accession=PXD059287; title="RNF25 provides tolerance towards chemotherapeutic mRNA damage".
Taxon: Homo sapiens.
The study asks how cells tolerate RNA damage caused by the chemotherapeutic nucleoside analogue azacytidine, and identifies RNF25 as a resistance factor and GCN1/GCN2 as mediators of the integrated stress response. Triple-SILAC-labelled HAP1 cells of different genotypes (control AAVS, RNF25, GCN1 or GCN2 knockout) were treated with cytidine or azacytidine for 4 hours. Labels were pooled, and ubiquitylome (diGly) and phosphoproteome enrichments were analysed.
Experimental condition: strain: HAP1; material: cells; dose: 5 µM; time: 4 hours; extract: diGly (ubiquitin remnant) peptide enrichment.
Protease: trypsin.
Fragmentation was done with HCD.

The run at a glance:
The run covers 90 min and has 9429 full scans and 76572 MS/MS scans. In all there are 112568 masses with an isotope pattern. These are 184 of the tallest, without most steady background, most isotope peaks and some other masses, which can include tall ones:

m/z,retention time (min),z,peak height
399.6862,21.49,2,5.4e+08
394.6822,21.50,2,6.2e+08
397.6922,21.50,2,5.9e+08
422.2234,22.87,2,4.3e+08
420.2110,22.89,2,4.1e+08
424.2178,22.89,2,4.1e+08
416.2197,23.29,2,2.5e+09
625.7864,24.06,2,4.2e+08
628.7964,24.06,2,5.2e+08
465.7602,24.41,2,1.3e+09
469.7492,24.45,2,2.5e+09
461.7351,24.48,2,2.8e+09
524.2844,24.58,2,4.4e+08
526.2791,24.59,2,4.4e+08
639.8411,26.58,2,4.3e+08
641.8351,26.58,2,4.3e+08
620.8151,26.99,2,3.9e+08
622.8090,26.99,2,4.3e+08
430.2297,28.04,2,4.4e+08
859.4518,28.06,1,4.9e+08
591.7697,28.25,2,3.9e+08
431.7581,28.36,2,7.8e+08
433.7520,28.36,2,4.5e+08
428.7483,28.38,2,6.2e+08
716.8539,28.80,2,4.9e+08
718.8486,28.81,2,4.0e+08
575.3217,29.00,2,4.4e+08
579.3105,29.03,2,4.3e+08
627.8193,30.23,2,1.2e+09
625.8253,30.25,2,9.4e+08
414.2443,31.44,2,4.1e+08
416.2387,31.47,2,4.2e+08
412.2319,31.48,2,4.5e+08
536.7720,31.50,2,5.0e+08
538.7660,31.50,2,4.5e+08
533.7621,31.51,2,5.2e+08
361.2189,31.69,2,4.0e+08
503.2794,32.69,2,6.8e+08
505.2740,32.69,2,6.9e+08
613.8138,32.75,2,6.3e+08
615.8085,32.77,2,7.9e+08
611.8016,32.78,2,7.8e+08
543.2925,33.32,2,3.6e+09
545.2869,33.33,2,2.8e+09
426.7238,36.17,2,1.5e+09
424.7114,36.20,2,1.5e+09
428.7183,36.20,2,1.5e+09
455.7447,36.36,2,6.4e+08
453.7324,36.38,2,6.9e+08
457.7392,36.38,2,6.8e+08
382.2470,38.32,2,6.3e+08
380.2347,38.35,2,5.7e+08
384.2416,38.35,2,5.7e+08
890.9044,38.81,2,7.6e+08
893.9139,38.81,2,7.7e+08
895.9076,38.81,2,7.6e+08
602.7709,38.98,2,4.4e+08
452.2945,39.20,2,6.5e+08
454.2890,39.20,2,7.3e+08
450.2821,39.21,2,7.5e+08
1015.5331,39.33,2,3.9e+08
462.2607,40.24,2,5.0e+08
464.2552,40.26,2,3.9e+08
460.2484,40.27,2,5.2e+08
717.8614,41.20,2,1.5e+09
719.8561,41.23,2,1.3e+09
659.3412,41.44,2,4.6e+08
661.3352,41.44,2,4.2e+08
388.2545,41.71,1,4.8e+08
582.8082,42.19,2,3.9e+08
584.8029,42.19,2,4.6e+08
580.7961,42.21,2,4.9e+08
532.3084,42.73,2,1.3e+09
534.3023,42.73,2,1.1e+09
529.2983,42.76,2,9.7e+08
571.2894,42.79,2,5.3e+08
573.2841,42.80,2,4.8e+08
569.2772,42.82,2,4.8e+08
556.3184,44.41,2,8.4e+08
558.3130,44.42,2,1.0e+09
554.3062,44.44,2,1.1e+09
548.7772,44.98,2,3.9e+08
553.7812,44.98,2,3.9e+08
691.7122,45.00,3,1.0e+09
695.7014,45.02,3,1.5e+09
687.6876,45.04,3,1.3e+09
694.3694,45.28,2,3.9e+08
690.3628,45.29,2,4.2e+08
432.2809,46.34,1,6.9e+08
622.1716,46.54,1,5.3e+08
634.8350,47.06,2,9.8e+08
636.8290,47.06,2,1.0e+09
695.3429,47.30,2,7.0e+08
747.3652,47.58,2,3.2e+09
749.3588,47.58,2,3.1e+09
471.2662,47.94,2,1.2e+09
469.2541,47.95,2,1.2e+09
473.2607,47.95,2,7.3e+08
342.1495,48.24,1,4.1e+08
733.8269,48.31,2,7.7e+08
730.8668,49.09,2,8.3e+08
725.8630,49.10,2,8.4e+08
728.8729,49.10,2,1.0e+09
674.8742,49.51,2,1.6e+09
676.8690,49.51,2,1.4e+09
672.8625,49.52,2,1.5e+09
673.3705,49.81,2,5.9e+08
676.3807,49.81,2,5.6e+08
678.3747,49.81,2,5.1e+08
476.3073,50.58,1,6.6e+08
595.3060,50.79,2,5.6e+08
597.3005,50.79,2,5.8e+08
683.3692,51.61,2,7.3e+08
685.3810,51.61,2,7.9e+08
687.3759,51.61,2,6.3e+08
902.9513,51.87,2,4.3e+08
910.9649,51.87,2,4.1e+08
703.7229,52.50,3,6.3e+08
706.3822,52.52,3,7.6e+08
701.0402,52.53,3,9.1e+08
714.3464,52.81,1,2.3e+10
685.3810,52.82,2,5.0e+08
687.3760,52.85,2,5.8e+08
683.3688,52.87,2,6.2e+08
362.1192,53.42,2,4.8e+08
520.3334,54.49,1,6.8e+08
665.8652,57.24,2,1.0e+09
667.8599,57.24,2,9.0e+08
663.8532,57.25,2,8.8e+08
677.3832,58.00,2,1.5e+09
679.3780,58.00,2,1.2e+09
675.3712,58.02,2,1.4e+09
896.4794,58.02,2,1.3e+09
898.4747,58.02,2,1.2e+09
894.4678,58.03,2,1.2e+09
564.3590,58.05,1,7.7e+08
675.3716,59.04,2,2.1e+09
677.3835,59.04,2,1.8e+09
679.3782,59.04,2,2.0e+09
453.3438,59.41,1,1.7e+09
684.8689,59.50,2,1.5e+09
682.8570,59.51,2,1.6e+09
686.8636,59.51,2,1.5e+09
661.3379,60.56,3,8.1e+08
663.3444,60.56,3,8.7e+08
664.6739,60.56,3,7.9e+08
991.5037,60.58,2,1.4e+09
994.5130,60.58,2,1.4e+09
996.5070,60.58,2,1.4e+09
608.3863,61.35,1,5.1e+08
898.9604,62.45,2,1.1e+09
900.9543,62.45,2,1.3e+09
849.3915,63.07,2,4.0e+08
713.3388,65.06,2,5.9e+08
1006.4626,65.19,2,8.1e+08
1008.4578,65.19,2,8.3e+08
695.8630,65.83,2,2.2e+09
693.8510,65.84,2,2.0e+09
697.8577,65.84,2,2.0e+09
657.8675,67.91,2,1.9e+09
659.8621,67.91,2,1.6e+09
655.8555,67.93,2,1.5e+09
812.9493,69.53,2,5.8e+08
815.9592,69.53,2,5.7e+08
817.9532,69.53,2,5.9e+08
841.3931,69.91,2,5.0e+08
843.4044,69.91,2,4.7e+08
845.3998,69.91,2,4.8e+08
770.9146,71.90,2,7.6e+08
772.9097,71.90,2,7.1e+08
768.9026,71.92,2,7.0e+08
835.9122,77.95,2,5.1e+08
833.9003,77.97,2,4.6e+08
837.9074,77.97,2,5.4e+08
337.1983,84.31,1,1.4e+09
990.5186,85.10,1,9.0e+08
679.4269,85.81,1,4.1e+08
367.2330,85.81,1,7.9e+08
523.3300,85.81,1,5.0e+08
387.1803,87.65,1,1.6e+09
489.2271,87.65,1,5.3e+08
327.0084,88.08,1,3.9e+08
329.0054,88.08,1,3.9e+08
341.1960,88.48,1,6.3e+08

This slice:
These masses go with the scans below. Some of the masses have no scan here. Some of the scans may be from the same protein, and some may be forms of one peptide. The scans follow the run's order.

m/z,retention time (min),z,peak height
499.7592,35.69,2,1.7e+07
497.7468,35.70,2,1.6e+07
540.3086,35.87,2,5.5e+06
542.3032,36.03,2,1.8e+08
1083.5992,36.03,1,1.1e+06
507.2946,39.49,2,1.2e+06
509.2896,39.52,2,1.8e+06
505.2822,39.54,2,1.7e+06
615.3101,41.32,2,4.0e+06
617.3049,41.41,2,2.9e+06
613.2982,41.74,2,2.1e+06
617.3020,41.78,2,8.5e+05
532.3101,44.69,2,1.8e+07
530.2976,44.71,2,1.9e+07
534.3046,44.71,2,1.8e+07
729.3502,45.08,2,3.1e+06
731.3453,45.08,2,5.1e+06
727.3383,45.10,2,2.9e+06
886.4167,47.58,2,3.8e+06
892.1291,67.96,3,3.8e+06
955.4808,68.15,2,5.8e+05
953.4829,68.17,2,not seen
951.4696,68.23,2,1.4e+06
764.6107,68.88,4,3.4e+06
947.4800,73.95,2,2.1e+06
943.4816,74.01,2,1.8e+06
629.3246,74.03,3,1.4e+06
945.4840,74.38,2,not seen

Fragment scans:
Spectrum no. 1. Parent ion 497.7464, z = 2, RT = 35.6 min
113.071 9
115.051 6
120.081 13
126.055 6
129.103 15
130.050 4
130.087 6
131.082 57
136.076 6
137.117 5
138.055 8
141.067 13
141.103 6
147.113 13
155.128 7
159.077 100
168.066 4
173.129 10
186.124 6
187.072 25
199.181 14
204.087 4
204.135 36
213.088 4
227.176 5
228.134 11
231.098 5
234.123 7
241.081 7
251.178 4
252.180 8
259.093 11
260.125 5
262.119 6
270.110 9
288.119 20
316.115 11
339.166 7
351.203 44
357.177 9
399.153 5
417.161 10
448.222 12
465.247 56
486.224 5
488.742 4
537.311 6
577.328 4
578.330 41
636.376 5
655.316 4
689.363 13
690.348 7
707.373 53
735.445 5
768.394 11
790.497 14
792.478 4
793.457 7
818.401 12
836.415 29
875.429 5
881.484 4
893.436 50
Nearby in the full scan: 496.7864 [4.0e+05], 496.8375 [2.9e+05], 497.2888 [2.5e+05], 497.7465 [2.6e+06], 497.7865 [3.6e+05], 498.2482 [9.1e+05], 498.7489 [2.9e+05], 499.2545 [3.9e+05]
Ions assigned:
147.113: y1 +K
204.135: y2 +G
351.203: y3 +F
465.247: y4 +N
578.330: y5 +I
707.373: y6 +E
836.415: y7 +E
893.436: y8 +G
159.077: b2 +TG
288.119: b3 +E
417.161: b4 +E
129.103: y1-H2O
130.087: y1-NH3
186.124: y2-H2O
448.222: y4-NH3
689.363: y6-H2O
690.348: y6-NH3
818.401: y7-H2O
875.429: y8-H2O
141.067: b2-H2O
270.110: b3-H2O
399.153: b4-H2O
131.082: a2
260.125: a3
488.742: p-H2O^2
187.072: int GE
228.134: int IN
231.098: int EE-CO
234.123: int NF-CO
241.081: int EE-H2O
259.093: int EE
262.119: int NF
316.115: int GEE
339.166: int EIN-H2O
357.177: int EIN
120.081: imm F
Likeliest peptide: TGEEINFGK
How sure: secure

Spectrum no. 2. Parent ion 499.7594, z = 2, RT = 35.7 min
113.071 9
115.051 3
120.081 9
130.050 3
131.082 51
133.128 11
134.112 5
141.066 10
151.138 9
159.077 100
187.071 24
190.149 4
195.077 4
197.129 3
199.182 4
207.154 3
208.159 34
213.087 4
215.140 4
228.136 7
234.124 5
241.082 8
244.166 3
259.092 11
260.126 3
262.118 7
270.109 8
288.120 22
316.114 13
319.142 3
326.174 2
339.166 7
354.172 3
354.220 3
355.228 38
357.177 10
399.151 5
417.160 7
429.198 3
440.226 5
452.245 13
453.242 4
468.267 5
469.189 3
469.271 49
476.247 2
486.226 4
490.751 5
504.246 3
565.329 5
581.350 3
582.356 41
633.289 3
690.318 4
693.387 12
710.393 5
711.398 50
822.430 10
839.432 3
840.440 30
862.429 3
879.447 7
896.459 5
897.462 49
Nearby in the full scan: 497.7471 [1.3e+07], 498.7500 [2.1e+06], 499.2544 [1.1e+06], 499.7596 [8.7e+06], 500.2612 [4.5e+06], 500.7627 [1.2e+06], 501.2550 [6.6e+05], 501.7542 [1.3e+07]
Against scan 1, this peptide measures about 4.03 Da heavier. Shared peaks include scan 1's b2, b3 and b4. Moved by the same mass: that scan's y1 to 151.138, y2 to 208.159, y3 to 355.228, y4 to 469.271, y5 to 582.356.
Ions assigned:
151.138: y1 +K[Label:2H(4)]
208.159: y2 +G
355.228: y3 +F
469.271: y4 +N
582.356: y5 +I
711.398: y6 +E
840.440: y7 +E
897.462: y8 +G
159.077: b2 +TG
288.120: b3 +E
417.160: b4 +E
133.128: y1-H2O
134.112: y1-NH3
190.149: y2-H2O
452.245: y4-NH3
565.329: y5-NH3
693.387: y6-H2O
822.430: y7-H2O
879.447: y8-H2O
440.226: y8-H2O^2
141.066: b2-H2O
270.109: b3-H2O
399.151: b4-H2O
131.082: a2
260.126: a3
490.751: p-H2O^2
187.071: int GE
228.136: int IN
234.124: int NF-CO
241.082: int EE-H2O
259.092: int EE
262.118: int NF
316.114: int GEE
319.142: int NFG
339.166: int EIN-H2O
357.177: int EIN
429.198: int GEEI
504.246: int EINF
120.081: imm F
Likeliest peptide: TGEEINFGK[Label:2H(4)]
How sure: secure

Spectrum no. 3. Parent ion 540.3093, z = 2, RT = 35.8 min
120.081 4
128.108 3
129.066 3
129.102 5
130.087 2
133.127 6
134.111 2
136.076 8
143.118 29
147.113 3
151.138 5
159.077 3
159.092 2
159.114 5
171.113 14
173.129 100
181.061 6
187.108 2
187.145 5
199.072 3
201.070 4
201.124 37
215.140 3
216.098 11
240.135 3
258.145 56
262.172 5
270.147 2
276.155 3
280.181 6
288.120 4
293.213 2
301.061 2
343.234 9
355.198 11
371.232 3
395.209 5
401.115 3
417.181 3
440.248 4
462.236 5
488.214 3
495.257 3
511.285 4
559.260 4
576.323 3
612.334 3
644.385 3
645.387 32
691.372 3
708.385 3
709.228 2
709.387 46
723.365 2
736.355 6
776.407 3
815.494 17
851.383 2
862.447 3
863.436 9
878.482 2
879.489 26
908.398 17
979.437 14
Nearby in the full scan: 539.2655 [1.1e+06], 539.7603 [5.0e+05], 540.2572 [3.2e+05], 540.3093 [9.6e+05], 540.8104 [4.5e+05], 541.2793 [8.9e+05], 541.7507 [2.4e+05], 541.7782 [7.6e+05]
Ions assigned:
151.138: y1 +K[Label:2H(4)]
293.213: y3 +AA
440.248: y4 +M[Oxidation]
511.285: y5 +A
612.334: y6 +T
709.387: y7 +P
355.198: y7^2
879.489: y9 +GL
201.124: b2 +TV
258.145: b3 +G
371.232: b4 +L
133.127: y1-H2O
134.111: y1-NH3
645.387: y7-CH4SO
691.372: y7-H2O
815.494: y9-CH4SO
240.135: b3-H2O
173.129: a2
343.234: a4
143.118: int GL-CO
171.113: int GL
270.147: int PTA
417.181: int PTAM[Oxidation]
488.214: int PTAM[Oxidation]A
559.260: int PTAM[Oxidation]AA
Likeliest peptide: TVGLPTAM[Oxidation]AAK[Label:2H(4)]
How sure: secure

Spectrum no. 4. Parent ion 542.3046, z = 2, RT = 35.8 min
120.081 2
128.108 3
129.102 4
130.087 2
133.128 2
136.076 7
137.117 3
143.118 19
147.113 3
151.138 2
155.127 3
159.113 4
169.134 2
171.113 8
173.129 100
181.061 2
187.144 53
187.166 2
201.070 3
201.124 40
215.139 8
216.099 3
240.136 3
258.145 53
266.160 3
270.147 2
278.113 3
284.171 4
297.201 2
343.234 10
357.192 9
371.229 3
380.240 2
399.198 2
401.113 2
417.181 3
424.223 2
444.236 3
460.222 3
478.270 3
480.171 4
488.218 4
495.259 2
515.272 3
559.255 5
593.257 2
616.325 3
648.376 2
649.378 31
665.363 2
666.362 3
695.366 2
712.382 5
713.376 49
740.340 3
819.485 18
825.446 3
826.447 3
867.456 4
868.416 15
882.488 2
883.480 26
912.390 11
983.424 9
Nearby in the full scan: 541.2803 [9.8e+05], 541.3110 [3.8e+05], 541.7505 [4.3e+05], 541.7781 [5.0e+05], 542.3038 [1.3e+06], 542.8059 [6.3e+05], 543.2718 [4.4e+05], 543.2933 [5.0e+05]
Compared with scan 3, this peptide measures about 3.99 Da heavier. Recurring here: that scan's b2, b3 and b4. Moved by the same mass: scan 3's y1 to 155.127, y3 to 297.201, y4 to 444.236, y5 to 515.272, y6 to 616.325.
Ions assigned:
155.127: y1 +K[Label:13C(6)15N(2)]
297.201: y3 +AA
444.236: y4 +M[Oxidation]
515.272: y5 +A
616.325: y6 +T
713.376: y7 +P
357.192: y7^2
883.480: y9 +GL
201.124: b2 +TV
258.145: b3 +G
371.229: b4 +L
137.117: y1-H2O
380.240: y4-CH4SO
649.378: y7-CH4SO
695.366: y7-H2O
819.485: y9-CH4SO
240.136: b3-H2O
173.129: a2
343.234: a4
143.118: int GL-CO
171.113: int GL
270.147: int PTA
417.181: int PTAM[Oxidation]
488.218: int PTAM[Oxidation]A
559.255: int PTAM[Oxidation]AA
Likeliest peptide: TVGLPTAM[Oxidation]AAK[Label:13C(6)15N(2)]
How sure: secure

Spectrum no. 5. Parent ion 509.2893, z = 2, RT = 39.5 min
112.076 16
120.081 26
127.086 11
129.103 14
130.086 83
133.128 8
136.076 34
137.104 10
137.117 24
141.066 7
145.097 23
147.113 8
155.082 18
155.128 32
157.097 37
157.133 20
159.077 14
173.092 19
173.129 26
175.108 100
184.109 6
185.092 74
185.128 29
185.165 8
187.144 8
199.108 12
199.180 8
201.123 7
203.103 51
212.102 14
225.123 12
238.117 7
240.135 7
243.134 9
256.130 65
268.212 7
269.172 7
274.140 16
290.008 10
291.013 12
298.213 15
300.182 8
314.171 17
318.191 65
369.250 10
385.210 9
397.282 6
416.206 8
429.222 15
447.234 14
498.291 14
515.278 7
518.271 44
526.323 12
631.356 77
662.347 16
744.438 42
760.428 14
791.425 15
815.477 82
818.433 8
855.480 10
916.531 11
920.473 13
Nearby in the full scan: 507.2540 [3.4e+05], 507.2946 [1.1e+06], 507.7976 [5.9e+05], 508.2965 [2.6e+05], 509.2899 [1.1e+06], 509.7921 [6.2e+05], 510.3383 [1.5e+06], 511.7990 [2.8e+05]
Ions assigned:
155.128: y1 +K[Label:13C(6)15N(2)]
318.191: y2 +Y
447.234: y3 +E
518.271: y4 +A
631.356: y5 +I
744.438: y6 +I
815.477: y7 +A
916.531: y8 +T
203.103: b2 +TT
274.140: b3 +A
137.117: y1-H2O
300.182: y2-H2O
429.222: y3-H2O
185.092: b2-H2O
256.130: b3-H2O
175.108: a2
145.097: int TA-CO
155.082: int TA-H2O
157.133: int AI-CO
173.092: int TA
185.128: int AI
298.213: int AII
314.171: int IAE
369.250: int AIIA
136.076: imm Y
Likeliest peptide: TTAIIAEYK[Label:13C(6)15N(2)]
How sure: secure

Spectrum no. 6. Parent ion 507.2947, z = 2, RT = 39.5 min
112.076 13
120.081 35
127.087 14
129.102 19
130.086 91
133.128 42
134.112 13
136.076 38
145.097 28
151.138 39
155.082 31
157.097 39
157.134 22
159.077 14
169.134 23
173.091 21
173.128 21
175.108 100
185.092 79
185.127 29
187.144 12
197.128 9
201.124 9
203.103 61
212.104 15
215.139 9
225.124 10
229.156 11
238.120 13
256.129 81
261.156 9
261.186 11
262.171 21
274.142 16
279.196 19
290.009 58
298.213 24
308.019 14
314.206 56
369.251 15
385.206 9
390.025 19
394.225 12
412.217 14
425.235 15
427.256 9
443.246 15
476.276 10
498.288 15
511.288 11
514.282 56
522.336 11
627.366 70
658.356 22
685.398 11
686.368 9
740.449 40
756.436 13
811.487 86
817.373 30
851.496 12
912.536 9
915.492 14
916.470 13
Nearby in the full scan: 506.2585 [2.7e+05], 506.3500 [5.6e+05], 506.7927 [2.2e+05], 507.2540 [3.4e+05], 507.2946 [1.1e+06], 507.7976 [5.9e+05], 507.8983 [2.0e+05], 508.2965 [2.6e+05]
Compared with scan 5, this peptide measures about 3.99 Da lighter. Shared peaks include that scan's b2 and b3. Moved by the same mass: that scan's y1 to 151.138, y3 to 443.246, y4 to 514.282, y5 to 627.366, y6 to 740.449.
Ions assigned:
151.138: y1 +K[Label:2H(4)]
443.246: y3 +EY
514.282: y4 +A
627.366: y5 +I
740.449: y6 +I
811.487: y7 +A
912.536: y8 +T
203.103: b2 +TT
274.142: b3 +A
133.128: y1-H2O
134.112: y1-NH3
425.235: y3-H2O
185.092: b2-H2O
256.129: b3-H2O
175.108: a2
498.288: p-H2O^2
145.097: int TA-CO
155.082: int TA-H2O
157.134: int AI-CO
173.091: int TA
185.127: int AI
298.213: int AII
369.251: int AIIA
427.256: int IIAE
136.076: imm Y
Likeliest peptide: TTAIIAEYK[Label:2H(4)]
How sure: secure

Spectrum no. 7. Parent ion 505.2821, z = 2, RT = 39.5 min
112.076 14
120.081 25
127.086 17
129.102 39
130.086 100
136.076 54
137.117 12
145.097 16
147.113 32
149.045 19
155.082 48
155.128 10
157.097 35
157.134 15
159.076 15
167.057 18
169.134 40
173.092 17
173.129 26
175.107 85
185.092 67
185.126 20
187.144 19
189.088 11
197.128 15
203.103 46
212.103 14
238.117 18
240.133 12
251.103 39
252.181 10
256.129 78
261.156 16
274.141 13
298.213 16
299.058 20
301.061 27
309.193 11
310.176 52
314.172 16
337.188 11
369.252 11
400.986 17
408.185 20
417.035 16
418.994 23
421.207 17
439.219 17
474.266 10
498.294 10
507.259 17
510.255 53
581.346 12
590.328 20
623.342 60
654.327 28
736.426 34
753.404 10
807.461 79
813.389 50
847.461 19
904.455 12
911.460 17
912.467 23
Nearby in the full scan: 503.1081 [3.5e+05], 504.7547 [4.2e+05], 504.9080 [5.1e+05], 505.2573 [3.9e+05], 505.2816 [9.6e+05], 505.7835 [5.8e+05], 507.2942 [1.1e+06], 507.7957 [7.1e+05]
Against scan 6, this peptide measures about 4.03 Da lighter. Recurring here: scan 6's b2 and b3. Moved by the same mass: that scan's y1 to 147.113, y3 to 439.219, y4 to 510.255, y5 to 623.342, y6 to 736.426.
Ions assigned:
147.113: y1 +K
310.176: y2 +Y
439.219: y3 +E
510.255: y4 +A
623.342: y5 +I
736.426: y6 +I
807.461: y7 +A
203.103: b2 +TT
274.141: b3 +A
129.102: y1-H2O
130.086: y1-NH3
421.207: y3-H2O
185.092: b2-H2O
256.129: b3-H2O
175.107: a2
145.097: int TA-CO
155.082: int TA-H2O
173.092: int TA
298.213: int AII
314.172: int IAE
369.252: int AIIA
136.076: imm Y
Likeliest peptide: TTAIIAEYK
How sure: secure

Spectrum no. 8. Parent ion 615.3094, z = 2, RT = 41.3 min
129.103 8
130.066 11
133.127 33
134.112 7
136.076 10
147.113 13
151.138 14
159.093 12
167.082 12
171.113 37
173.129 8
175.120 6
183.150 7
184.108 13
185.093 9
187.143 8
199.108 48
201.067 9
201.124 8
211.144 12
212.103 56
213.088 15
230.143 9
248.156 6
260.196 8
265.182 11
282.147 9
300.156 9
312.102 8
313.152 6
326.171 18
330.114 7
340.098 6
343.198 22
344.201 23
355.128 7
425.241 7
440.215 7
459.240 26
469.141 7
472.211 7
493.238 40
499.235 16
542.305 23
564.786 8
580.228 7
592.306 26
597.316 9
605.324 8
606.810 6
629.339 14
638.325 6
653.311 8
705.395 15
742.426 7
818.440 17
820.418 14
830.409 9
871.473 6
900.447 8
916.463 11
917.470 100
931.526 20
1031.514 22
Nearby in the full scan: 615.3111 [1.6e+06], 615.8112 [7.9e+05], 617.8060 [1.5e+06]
Ions assigned:
151.138: y1 +K[+4.0251]
265.182: y2 +N
493.238: y3 +C[+125.0477]
592.306: y4 +V
705.395: y5 +I
820.418: y6 +D
917.470: y7 +P
459.240: y7^2
1031.514: y8 +N
564.786: y9^2 +P
199.108: b2 +TP
313.152: b3 +N
133.127: y1-H2O
134.112: y1-NH3
248.156: y2-NH3
900.447: y7-NH3
171.113: a2
184.108: int PN-CO
185.093: int PD-CO
212.103: int PN
213.088: int PD
326.171: int PDI
425.241: int PDIV
440.215: int NPDI
Likeliest peptide: TPNPDIVC[+125.0477]NK[+4.0251]
How sure: probable

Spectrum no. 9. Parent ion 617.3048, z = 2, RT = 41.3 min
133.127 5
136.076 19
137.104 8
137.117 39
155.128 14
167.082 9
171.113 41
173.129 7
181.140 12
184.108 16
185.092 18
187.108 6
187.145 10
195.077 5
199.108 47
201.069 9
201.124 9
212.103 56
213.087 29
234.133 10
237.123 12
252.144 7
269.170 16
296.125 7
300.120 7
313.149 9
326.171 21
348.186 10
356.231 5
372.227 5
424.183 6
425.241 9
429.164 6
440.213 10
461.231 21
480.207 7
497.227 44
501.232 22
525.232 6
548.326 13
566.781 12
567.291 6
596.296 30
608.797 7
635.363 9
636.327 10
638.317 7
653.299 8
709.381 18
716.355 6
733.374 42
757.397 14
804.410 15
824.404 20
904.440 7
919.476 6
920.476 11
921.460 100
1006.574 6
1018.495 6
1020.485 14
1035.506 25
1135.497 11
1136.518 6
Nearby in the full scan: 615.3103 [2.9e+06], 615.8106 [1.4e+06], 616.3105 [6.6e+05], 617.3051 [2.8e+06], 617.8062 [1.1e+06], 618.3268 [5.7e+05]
Against scan 8, the neutral mass is about 3.99 Da heavier. Shared peaks include scan 8's b2 and b3. Moved by the same mass: scan 8's y1 to 155.128, y2 to 269.170, y3 to 497.227, y4 to 596.296, y5 to 709.381.
Ions assigned:
155.128: y1 +K[+8.0142]
269.170: y2 +N
497.227: y3 +C[+125.0477]
596.296: y4 +V
709.381: y5 +I
824.404: y6 +D
921.460: y7 +P
461.231: y7^2
1035.506: y8 +N
566.781: y9^2 +P
199.108: b2 +TP
313.149: b3 +N
525.232: b5 +PD
638.317: b6 +I
137.117: y1-H2O
252.144: y2-NH3
904.440: y7-NH3
296.125: b3-NH3
171.113: a2
608.797: p-NH3^2
184.108: int PN-CO
185.092: int PD-CO
212.103: int PN
213.087: int PD
326.171: int PDI
424.183: int PNPD
425.241: int PDIV
440.213: int NPDI
653.299: int PDIVC[+125.0477]
Likeliest peptide: TPNPDIVC[+125.0477]NK[+8.0142]
How sure: probable

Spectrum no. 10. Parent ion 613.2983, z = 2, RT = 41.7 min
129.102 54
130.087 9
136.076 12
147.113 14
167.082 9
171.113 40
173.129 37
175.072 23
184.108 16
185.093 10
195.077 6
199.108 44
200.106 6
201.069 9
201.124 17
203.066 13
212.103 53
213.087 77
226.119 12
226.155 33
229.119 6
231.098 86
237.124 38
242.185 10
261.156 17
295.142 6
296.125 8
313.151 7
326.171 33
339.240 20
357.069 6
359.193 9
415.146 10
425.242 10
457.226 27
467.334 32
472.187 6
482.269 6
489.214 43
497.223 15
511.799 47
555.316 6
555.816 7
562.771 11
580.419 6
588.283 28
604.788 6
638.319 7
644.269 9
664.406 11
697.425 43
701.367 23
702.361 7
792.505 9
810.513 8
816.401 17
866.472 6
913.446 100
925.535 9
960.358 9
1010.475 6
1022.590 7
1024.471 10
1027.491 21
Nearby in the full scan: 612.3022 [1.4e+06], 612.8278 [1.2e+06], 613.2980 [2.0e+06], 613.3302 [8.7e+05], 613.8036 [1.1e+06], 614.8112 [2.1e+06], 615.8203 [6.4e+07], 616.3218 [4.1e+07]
Against scan 8, the neutral mass is about 4.02 Da lighter. Recurring here: that scan's b2 and b3. Shifted by that mass: that scan's y1 to 147.113, y2 to 261.156, y3 to 489.214, y4 to 588.283, y5 to 701.367.
Ions assigned:
147.113: y1 +K
261.156: y2 +N
489.214: y3 +C[+125.0477]
588.283: y4 +V
701.367: y5 +I
816.401: y6 +D
913.446: y7 +P
457.226: y7^2
1027.491: y8 +N
562.771: y9^2 +P
199.108: b2 +TP
313.151: b3 +N
638.319: b6 +PDI
129.102: y1-H2O
130.087: y1-NH3
472.187: y3-NH3
295.142: b3-H2O
296.125: b3-NH3
171.113: a2
604.788: p-NH3^2
326.171: int PDI
425.242: int PDIV
Likeliest peptide: TPNPDIVC[+125.0477]NK
How sure: probable

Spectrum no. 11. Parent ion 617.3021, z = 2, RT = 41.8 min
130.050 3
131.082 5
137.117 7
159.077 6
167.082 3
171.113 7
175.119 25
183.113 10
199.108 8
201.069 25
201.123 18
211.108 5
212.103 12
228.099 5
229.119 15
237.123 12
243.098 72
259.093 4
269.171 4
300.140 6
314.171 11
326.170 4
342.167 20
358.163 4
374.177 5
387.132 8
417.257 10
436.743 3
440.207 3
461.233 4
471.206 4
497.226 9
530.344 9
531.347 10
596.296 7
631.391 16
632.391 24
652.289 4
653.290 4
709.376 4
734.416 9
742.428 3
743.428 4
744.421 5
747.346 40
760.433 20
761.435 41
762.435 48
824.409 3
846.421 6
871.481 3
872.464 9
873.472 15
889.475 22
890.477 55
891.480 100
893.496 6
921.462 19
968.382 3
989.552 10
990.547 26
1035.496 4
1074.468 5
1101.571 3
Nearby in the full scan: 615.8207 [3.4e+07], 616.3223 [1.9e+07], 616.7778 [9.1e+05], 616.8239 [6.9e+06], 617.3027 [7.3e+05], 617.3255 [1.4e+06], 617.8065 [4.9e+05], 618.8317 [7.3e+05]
The same precursor as scan 9 and at about the same time. Shared peaks include that scan's y2, y3, y4, y5, y6, y7, y7^2 and y8.
Ions assigned:
269.171: y2 +NK[+8.0142]
497.226: y3 +C[+125.0477]
596.296: y4 +V
709.376: y5 +I
824.409: y6 +D
921.462: y7 +P
461.233: y7^2
1035.496: y8 +N
199.108: b2 +TP
137.117: y1-H2O
171.113: a2
Likeliest peptide: TPNPDIVC[+125.0477]NK[+8.0142]
How sure: probable

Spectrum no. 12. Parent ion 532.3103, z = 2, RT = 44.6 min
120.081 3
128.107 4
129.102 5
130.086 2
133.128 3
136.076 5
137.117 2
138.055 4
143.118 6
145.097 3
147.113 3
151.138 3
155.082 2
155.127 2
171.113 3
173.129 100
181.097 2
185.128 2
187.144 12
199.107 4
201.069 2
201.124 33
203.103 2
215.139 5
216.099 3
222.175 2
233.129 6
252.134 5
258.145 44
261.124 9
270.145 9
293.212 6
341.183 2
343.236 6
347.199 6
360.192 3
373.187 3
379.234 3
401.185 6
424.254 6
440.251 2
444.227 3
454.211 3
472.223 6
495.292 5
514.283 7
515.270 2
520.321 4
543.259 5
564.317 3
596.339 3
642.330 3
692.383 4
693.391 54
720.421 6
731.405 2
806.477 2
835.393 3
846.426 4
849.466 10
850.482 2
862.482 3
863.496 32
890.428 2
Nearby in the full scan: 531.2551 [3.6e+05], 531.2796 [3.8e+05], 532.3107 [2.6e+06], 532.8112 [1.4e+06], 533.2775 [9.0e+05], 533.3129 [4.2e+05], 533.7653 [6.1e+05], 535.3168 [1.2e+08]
Relative to scan 3, the neutral mass is about 16.00 Da lighter. Recurring here: scan 3's b2, b3, y1 and y3. Moved by the same mass, divided by the ion's charge: that scan's y4 to 424.254, y5 to 495.292, y6 to 596.339, y7 to 693.391, y7^2 to 347.199.
Ions assigned:
151.138: y1 +K[Label:2H(4)]
222.175: y2 +A
293.212: y3 +A
424.254: y4 +M
495.292: y5 +A
596.339: y6 +T
693.391: y7 +P
347.199: y7^2
806.477: y8 +L
863.496: y9 +G
201.124: b2 +TV
258.145: b3 +G
133.128: y1-H2O
173.129: a2
143.118: int GL-CO
171.113: int GL
181.097: int PT-H2O
199.107: int PT
252.134: int PTA-H2O
270.145: int PTA
401.185: int PTAM
472.223: int PTAMA
543.259: int PTAMAA
Likeliest peptide: TVGLPTAMAAK[Label:2H(4)]
How sure: secure

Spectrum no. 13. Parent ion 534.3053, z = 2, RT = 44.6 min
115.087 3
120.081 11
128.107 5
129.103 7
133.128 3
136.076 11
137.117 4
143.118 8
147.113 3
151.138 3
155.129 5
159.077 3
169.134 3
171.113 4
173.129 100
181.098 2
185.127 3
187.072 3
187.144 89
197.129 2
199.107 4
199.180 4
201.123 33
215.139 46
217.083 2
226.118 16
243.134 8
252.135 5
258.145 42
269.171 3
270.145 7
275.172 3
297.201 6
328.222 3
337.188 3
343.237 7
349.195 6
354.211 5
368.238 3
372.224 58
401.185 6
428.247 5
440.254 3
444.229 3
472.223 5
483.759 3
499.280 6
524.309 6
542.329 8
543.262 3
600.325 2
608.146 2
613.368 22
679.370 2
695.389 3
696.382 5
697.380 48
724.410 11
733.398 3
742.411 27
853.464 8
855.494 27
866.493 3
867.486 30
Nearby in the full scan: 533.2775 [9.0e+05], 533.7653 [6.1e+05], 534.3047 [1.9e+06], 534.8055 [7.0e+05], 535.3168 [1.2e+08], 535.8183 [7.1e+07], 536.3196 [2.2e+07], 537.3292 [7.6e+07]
Relative to scan 4, the neutral mass is about 16.00 Da lighter. The peaks in common include that scan's b2, b3, y1 and y3. Moved by the same mass, divided by the ion's charge: that scan's y4 to 428.247, y5 to 499.280, y6 to 600.325, y7 to 697.380, y7^2 to 349.195.
Ions assigned:
155.129: y1 +K[Label:13C(6)15N(2)]
297.201: y3 +AA
428.247: y4 +M
499.280: y5 +A
600.325: y6 +T
697.380: y7 +P
349.195: y7^2
867.486: y9 +GL
201.123: b2 +TV
258.145: b3 +G
137.117: y1-H2O
679.370: y7-H2O
173.129: a2
252.135: int PTA-H2O
270.145: int PTA
401.185: int PTAM
472.223: int PTAMA
543.262: int PTAMAA
Likeliest peptide: TVGLPTAMAAK[Label:13C(6)15N(2)]
How sure: secure

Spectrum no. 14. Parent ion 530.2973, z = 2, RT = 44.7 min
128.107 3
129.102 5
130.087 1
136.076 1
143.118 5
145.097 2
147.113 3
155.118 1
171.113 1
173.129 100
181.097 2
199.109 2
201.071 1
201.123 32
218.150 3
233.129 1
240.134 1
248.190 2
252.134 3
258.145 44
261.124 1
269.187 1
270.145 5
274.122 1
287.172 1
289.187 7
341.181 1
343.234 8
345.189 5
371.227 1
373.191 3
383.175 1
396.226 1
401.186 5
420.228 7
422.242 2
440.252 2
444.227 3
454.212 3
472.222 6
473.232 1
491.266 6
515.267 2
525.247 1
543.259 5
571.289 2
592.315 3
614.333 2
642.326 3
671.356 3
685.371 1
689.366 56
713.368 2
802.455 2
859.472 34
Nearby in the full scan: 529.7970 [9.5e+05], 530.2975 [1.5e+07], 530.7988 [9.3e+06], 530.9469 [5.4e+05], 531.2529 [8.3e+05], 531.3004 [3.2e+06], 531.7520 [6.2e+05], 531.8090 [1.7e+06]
Compared with scan 12, this peptide measures about 4.03 Da lighter. Recurring here: that scan's b2 and b3. Moved by the same mass: that scan's y1 to 147.113, y2 to 218.150, y3 to 289.187, y4 to 420.228, y5 to 491.266.
Ions assigned:
147.113: y1 +K
218.150: y2 +A
289.187: y3 +A
420.228: y4 +M
491.266: y5 +A
592.315: y6 +T
689.366: y7 +P
345.189: y7^2
802.455: y8 +L
859.472: y9 +G
201.123: b2 +TV
258.145: b3 +G
371.227: b4 +L
129.102: y1-H2O
130.087: y1-NH3
671.356: y7-H2O
240.134: b3-H2O
173.129: a2
343.234: a4
143.118: int GL-CO
171.113: int GL
181.097: int PT-H2O
199.109: int PT
252.134: int PTA-H2O
270.145: int PTA
274.122: int AMA
401.186: int PTAM
472.222: int PTAMA
543.259: int PTAMAA
Likeliest peptide: TVGLPTAMAAK
How sure: secure

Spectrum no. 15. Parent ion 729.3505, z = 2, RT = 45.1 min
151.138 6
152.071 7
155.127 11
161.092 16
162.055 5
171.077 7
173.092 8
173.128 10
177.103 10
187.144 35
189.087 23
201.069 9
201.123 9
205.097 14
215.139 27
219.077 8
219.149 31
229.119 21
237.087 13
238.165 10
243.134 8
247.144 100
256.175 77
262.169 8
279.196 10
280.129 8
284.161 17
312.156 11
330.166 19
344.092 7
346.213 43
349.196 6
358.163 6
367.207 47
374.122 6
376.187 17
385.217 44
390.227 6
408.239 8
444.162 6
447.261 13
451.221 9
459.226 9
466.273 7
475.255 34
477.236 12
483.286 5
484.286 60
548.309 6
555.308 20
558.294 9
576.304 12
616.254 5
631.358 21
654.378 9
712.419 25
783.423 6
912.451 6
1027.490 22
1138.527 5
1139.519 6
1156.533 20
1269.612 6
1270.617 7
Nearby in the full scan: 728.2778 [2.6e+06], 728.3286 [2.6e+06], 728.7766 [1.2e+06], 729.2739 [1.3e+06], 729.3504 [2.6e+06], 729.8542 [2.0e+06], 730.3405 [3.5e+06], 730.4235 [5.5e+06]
Ions assigned:
151.138: y1 +K[Label:2H(4)]
279.196: y2 +Q
408.239: y3 +E
555.308: y4 +F
654.378: y5 +V
783.423: y6 +E
912.451: y7 +E
1027.490: y8 +D
1156.533: y9 +E
1269.612: y10 +L
189.087: b2 +TS
262.169: y2-NH3
390.227: y3-H2O
1138.527: y9-H2O
1139.519: y9-NH3
171.077: b2-H2O
284.161: b3-H2O
161.092: a2
1270.617: y10+i
Likeliest peptide: TSLEDEEVFEQK[Label:2H(4)]
How sure: secure

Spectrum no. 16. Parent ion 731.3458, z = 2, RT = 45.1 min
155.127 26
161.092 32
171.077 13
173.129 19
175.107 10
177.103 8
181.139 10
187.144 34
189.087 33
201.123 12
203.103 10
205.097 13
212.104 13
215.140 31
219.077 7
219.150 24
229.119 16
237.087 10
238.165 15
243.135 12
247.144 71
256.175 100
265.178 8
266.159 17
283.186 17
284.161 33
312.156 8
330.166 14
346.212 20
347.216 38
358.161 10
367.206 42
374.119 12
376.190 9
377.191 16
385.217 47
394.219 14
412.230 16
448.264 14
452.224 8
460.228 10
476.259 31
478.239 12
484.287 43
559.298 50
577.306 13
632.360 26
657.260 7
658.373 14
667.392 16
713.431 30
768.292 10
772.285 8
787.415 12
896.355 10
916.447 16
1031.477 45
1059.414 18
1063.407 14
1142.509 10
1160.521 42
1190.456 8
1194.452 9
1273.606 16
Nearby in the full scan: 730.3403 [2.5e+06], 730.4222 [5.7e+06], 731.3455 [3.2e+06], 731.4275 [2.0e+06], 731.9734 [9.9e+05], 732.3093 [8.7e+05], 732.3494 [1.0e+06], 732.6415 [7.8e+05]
Relative to scan 15, the neutral mass is about 3.99 Da heavier. Recurring here: that scan's b2. Moved by the same mass: that scan's y1 to 155.127, y2 to 283.186, y3 to 412.230, y4 to 559.298, y6 to 787.415.
Ions assigned:
155.127: y1 +K[Label:13C(6)15N(2)]
283.186: y2 +Q
412.230: y3 +E
559.298: y4 +F
787.415: y6 +EV
916.447: y7 +E
1031.477: y8 +D
1160.521: y9 +E
1273.606: y10 +L
189.087: b2 +TS
265.178: y2-H2O
266.159: y2-NH3
394.219: y3-H2O
1142.509: y9-H2O
171.077: b2-H2O
284.161: b3-H2O
161.092: a2
312.156: int SLE-H2O
330.166: int SLE
358.161: int LED
374.119: int EDE
376.190: int EVF
Likeliest peptide: TSLEDEEVFEQK[Label:13C(6)15N(2)]
How sure: secure

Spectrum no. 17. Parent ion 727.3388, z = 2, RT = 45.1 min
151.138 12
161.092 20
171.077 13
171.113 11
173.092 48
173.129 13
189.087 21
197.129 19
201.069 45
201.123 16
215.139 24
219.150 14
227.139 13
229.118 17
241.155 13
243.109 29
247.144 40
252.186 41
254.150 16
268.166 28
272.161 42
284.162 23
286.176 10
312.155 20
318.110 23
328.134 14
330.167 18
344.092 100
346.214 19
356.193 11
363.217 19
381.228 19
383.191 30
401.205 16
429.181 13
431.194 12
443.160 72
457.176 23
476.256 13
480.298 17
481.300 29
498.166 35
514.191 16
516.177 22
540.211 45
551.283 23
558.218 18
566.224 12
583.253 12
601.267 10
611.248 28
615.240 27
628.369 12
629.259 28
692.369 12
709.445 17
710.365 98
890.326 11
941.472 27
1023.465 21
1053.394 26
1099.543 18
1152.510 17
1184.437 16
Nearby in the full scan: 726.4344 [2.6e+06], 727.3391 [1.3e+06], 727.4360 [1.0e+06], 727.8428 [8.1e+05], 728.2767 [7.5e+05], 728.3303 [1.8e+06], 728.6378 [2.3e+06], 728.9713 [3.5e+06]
Compared with scan 15, the neutral mass is about 4.02 Da lighter. Recurring here: that scan's b2. Shifted by that mass: scan 15's y4 to 551.283, y8 to 1023.465, y9 to 1152.510.
Ions assigned:
551.283: y4
1023.465: y8
1152.510: y9 +E
189.087: b2 +TS
171.077: b2-H2O
284.162: b3-H2O
161.092: a2
Likeliest peptide: TSLEDEEVFEQK
How sure: probable

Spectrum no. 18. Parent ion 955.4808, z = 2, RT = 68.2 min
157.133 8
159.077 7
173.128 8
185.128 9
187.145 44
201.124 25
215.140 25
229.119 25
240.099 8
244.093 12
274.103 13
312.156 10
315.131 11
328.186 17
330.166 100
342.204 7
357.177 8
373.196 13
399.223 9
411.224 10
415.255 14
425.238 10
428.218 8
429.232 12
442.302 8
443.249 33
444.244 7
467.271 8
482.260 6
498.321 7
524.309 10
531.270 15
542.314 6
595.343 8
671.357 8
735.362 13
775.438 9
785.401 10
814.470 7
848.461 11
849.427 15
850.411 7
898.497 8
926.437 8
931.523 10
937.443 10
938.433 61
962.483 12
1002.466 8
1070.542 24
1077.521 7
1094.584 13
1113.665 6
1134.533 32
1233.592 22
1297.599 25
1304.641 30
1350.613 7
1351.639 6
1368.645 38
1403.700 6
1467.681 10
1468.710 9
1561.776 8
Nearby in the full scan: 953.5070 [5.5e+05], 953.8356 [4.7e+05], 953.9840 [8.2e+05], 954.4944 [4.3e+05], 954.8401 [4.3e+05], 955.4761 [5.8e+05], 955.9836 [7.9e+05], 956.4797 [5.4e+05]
Ions assigned:
373.196: y3 +M[Oxidation]AK[Label:13C(6)15N(2)]
444.244: y4 +A
531.270: y5 +S
735.362: y7 +GF
962.483: y9 +IN
1077.521: y10 +D
1134.533: y11 +G
1297.599: y12 +Y
1368.645: y13 +A
1467.681: y14 +V
215.140: b2 +TI
330.166: b3 +D
443.249: b4 +L
542.314: b5 +V
467.271: y5-CH4SO
671.357: y7-CH4SO
785.401: y8-CH4SO
1070.542: y11-CH4SO
1304.641: y13-CH4SO
1350.613: y13-H2O
1403.700: y14-CH4SO
312.156: b3-H2O
425.238: b4-H2O
524.309: b5-H2O
595.343: b6-H2O
187.145: a2
415.255: a4
159.077: int SA
201.124: int ID-CO
229.119: int ID
328.186: int DLV
342.204: int IDL
399.223: int DLVA
Likeliest peptide: TIDLVAYGDINGFSAM[Oxidation]AK[Label:13C(6)15N(2)]
How sure: secure

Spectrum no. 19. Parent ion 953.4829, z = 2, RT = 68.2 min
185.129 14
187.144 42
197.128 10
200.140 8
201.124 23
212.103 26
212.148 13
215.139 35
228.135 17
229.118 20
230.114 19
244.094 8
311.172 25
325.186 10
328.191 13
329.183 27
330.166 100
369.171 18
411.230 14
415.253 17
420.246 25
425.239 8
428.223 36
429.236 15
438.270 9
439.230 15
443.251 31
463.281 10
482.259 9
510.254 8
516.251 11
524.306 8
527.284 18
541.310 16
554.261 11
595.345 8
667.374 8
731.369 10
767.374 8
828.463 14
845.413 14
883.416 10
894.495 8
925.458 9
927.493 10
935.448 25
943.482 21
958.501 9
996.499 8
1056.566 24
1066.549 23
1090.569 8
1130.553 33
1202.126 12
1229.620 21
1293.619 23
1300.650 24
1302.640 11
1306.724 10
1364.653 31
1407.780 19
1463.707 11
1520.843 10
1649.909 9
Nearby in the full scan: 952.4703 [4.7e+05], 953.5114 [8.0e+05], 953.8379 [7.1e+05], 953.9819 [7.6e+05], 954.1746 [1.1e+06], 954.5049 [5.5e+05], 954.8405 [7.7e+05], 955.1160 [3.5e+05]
Compared with scan 18, this peptide measures about 4.00 Da lighter. The peaks in common include that scan's b2, b3 and b4. Moved by the same mass: scan 18's y5 to 527.284, y7 to 731.369, y9 to 958.501, y11 to 1130.553, y12 to 1293.619.
Ions assigned:
527.284: y5
731.369: y7 +GF
845.413: y8 +N
958.501: y9 +I
1130.553: y11 +GD
1293.619: y12 +Y
1364.653: y13 +A
1463.707: y14 +V
215.139: b2 +TI
330.166: b3 +D
443.251: b4 +L
463.281: y5-CH4SO
510.254: y5-NH3
667.374: y7-CH4SO
894.495: y9-CH4SO
1066.549: y11-CH4SO
1229.620: y12-CH4SO
1300.650: y13-CH4SO
197.128: b2-H2O
425.239: b4-H2O
524.306: b5-H2O
595.345: b6-H2O
187.144: a2
415.253: a4
Likeliest peptide: TIDLVAYGDINGFSAM[Oxidation]AK[Label:2H(4)]
How sure: secure

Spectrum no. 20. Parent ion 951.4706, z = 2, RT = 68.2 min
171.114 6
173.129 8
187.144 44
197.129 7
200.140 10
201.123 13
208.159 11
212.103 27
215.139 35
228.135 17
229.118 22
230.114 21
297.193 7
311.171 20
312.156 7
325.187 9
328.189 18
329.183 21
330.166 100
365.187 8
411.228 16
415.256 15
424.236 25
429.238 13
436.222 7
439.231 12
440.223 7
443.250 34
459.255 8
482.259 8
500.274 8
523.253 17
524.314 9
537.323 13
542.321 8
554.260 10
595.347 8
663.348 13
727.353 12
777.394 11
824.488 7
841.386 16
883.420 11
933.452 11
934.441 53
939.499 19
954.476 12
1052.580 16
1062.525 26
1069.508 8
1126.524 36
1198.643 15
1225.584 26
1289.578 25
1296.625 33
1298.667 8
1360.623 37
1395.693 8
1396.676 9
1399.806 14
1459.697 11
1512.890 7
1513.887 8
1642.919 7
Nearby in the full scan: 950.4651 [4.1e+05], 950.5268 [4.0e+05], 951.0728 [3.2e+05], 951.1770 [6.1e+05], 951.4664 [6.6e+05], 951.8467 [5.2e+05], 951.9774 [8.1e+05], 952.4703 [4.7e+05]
Against scan 19, the neutral mass is about 4.02 Da lighter. Shared peaks include that scan's b2, b3 and b4. Shifted by that mass: that scan's y5 to 523.253, y7 to 727.353, y8 to 841.386, y9 to 954.476, y11 to 1126.524.
Ions assigned:
365.187: y3 +M[Oxidation]AK
436.222: y4 +A
523.253: y5 +S
727.353: y7 +GF
841.386: y8 +N
954.476: y9 +I
1069.508: y10 +D
1126.524: y11 +G
1289.578: y12 +Y
1360.623: y13 +A
1459.697: y14 +V
215.139: b2 +TI
330.166: b3 +D
443.250: b4 +L
542.321: b5 +V
200.140: y2-H2O
201.123: y2-NH3
459.255: y5-CH4SO
663.348: y7-CH4SO
777.394: y8-CH4SO
1062.525: y11-CH4SO
1225.584: y12-CH4SO
1296.625: y13-CH4SO
1395.693: y14-CH4SO
197.129: b2-H2O
312.156: b3-H2O
524.314: b5-H2O
595.347: b6-H2O
187.144: a2
415.256: a4
171.114: int VA
228.135: int IN
229.118: int ID
328.189: int DLV
Likeliest peptide: TIDLVAYGDINGFSAM[Oxidation]AK
How sure: secure

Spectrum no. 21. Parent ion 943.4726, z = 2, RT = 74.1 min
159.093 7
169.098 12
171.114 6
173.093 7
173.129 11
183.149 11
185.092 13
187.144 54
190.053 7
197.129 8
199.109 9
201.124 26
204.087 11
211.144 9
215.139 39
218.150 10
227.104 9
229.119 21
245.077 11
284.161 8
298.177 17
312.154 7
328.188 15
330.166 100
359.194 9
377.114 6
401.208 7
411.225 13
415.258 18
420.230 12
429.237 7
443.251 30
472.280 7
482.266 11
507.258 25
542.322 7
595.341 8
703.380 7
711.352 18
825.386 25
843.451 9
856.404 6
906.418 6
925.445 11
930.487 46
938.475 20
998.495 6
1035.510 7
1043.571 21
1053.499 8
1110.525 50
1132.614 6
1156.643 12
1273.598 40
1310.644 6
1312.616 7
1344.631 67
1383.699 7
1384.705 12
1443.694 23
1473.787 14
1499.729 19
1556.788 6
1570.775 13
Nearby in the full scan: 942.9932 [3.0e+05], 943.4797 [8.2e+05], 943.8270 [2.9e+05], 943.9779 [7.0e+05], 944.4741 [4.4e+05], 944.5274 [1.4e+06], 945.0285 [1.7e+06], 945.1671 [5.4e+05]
Against scan 20, the neutral mass is about 16.00 Da lighter. The peaks in common include that scan's b2, b3, b4 and b5. Shifted by that mass: that scan's y4 to 420.230, y5 to 507.258, y7 to 711.352, y8 to 825.386, y9 to 938.475.
Ions assigned:
218.150: y2 +AK
420.230: y4 +AM
507.258: y5 +S
711.352: y7 +GF
825.386: y8 +N
938.475: y9 +I
1053.499: y10 +D
1110.525: y11 +G
1273.598: y12 +Y
1344.631: y13 +A
1443.694: y14 +V
1556.788: y15 +L
215.139: b2 +TI
330.166: b3 +D
443.251: b4 +L
542.322: b5 +V
201.124: y2-NH3
1035.510: y10-H2O
197.129: b2-H2O
312.154: b3-H2O
595.341: b6-H2O
187.144: a2
415.258: a4
171.114: int VA
229.119: int ID
328.188: int DLV
Likeliest peptide: TIDLVAYGDINGFSAMAK
How sure: secure

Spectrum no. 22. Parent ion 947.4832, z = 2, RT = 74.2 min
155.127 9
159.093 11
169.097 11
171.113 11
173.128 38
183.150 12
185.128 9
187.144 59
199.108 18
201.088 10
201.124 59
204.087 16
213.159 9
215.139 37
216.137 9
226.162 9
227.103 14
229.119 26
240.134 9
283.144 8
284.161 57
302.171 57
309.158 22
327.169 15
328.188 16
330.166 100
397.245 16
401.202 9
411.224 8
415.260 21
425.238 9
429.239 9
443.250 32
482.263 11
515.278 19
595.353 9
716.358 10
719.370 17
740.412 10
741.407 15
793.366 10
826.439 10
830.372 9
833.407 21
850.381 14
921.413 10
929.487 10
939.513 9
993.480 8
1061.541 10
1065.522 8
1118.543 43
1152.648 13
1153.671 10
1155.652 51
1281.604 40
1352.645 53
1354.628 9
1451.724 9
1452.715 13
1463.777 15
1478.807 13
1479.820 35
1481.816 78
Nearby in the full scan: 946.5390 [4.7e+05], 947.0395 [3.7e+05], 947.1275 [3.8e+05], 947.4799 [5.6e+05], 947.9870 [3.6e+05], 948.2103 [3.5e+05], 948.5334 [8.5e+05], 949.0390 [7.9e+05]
Against scan 21, the neutral mass is about 8.02 Da heavier. The peaks in common include that scan's b2, b3 and b4. Shifted by that mass: that scan's y5 to 515.278, y7 to 719.370, y8 to 833.407, y11 to 1118.543, y12 to 1281.604.
Ions assigned:
155.127: y1 +K[Label:13C(6)15N(2)]
226.162: y2 +A
515.278: y5 +SAM
719.370: y7 +GF
833.407: y8 +N
1118.543: y11 +GDI
1281.604: y12 +Y
1352.645: y13 +A
1451.724: y14 +V
215.139: b2 +TI
330.166: b3 +D
443.250: b4 +L
1061.541: b10
425.238: b4-H2O
595.353: b6-H2O
187.144: a2
302.171: a3
328.188: int DLV
Likeliest peptide: TIDLVAYGDINGFSAMAK[Label:13C(6)15N(2)]
How sure: secure

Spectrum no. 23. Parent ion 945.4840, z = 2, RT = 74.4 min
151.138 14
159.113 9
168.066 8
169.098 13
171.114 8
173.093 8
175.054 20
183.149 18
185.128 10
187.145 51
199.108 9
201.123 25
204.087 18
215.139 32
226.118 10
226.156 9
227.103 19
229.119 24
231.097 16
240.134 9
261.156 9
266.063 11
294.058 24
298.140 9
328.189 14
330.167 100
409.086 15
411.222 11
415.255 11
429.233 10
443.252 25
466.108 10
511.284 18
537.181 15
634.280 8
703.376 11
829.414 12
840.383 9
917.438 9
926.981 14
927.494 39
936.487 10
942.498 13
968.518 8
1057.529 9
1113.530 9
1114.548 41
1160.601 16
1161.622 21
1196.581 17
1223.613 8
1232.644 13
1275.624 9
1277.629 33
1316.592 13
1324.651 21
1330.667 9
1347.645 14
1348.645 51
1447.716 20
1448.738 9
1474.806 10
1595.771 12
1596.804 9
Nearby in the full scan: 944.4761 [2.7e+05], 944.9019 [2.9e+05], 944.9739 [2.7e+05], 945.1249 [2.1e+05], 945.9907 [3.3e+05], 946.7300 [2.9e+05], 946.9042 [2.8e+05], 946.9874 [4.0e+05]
Against scan 21, the neutral mass is about 4.02 Da heavier. Shared peaks include that scan's b2, b3 and b4. Moved by the same mass: that scan's y5 to 511.284, y8 to 829.414, y9 to 942.498, y10 to 1057.529, y11 to 1114.548.
Ions assigned:
151.138: y1 +K[Label:2H(4)]
511.284: y5
829.414: y8 +NGF
942.498: y9 +I
1057.529: y10 +D
1114.548: y11 +G
1277.629: y12 +Y
1348.645: y13 +A
1447.716: y14 +V
215.139: b2 +TI
330.167: b3 +D
443.252: b4 +L
187.145: a2
415.255: a4
936.487: p-H2O^2
328.189: int DLV
Likeliest peptide: TIDLVAYGDINGFSAMAK[Label:2H(4)]
How sure: secure

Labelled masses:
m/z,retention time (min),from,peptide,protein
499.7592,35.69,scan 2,TGEEINFGK[Label:2H(4)],MRE11
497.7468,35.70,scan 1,TGEEINFGK,MRE11
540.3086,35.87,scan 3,TVGLPTAM[Oxidation]AAK[Label:2H(4)],AASS
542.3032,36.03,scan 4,TVGLPTAM[Oxidation]AAK[Label:13C(6)15N(2)],AASS
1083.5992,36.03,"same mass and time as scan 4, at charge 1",TVGLPTAM[Oxidation]AAK[Label:13C(6)15N(2)],AASS
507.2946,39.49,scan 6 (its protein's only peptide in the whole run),TTAIIAEYK[Label:2H(4)],RABGAP1L (rests on one peptide)
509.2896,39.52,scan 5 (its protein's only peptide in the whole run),TTAIIAEYK[Label:13C(6)15N(2)],RABGAP1L (rests on one peptide)
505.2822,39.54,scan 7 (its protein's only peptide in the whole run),TTAIIAEYK,RABGAP1L (rests on one peptide)
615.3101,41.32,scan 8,TPNPDIVC[+125.0477]NK[+4.0251],TRMU
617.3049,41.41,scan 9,TPNPDIVC[+125.0477]NK[+8.0142],TRMU
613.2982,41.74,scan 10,TPNPDIVC[+125.0477]NK,TRMU
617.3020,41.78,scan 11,TPNPDIVC[+125.0477]NK[+8.0142],TRMU
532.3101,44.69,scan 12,TVGLPTAMAAK[Label:2H(4)],AASS
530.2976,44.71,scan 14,TVGLPTAMAAK,AASS
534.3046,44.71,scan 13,TVGLPTAMAAK[Label:13C(6)15N(2)],AASS
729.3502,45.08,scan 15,TSLEDEEVFEQK[Label:2H(4)],TRMU
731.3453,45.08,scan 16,TSLEDEEVFEQK[Label:13C(6)15N(2)],TRMU
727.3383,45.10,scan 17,TSLEDEEVFEQK,TRMU
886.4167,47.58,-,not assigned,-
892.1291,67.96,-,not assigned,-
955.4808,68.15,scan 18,TIDLVAYGDINGFSAM[Oxidation]AK[Label:13C(6)15N(2)],AASS
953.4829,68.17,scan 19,TIDLVAYGDINGFSAM[Oxidation]AK[Label:2H(4)],AASS
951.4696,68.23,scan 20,TIDLVAYGDINGFSAM[Oxidation]AK,AASS
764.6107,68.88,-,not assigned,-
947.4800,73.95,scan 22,TIDLVAYGDINGFSAMAK[Label:13C(6)15N(2)],AASS
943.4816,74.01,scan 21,TIDLVAYGDINGFSAMAK,AASS
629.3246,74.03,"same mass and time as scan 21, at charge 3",TIDLVAYGDINGFSAMAK,AASS
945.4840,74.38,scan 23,TIDLVAYGDINGFSAMAK[Label:2H(4)],AASS

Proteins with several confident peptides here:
- Scans 3, 4, 12, 13, 14, 18, 19, 20, 21, 22 and 23: 2 peptides of Alpha-aminoadipic semialdehyde synthase, mitochondrial (AASS, Q9UDR5). These scans cover residues 855-883 of its 926 residues.
- Scans 8, 9, 10, 11, 15, 16 and 17: 2 peptides of Mitochondrial tRNA-specific 2-thiouridylase 1 (TRMU, O75648). These scans cover residues 94-103 and 131-142 of its 421 residues.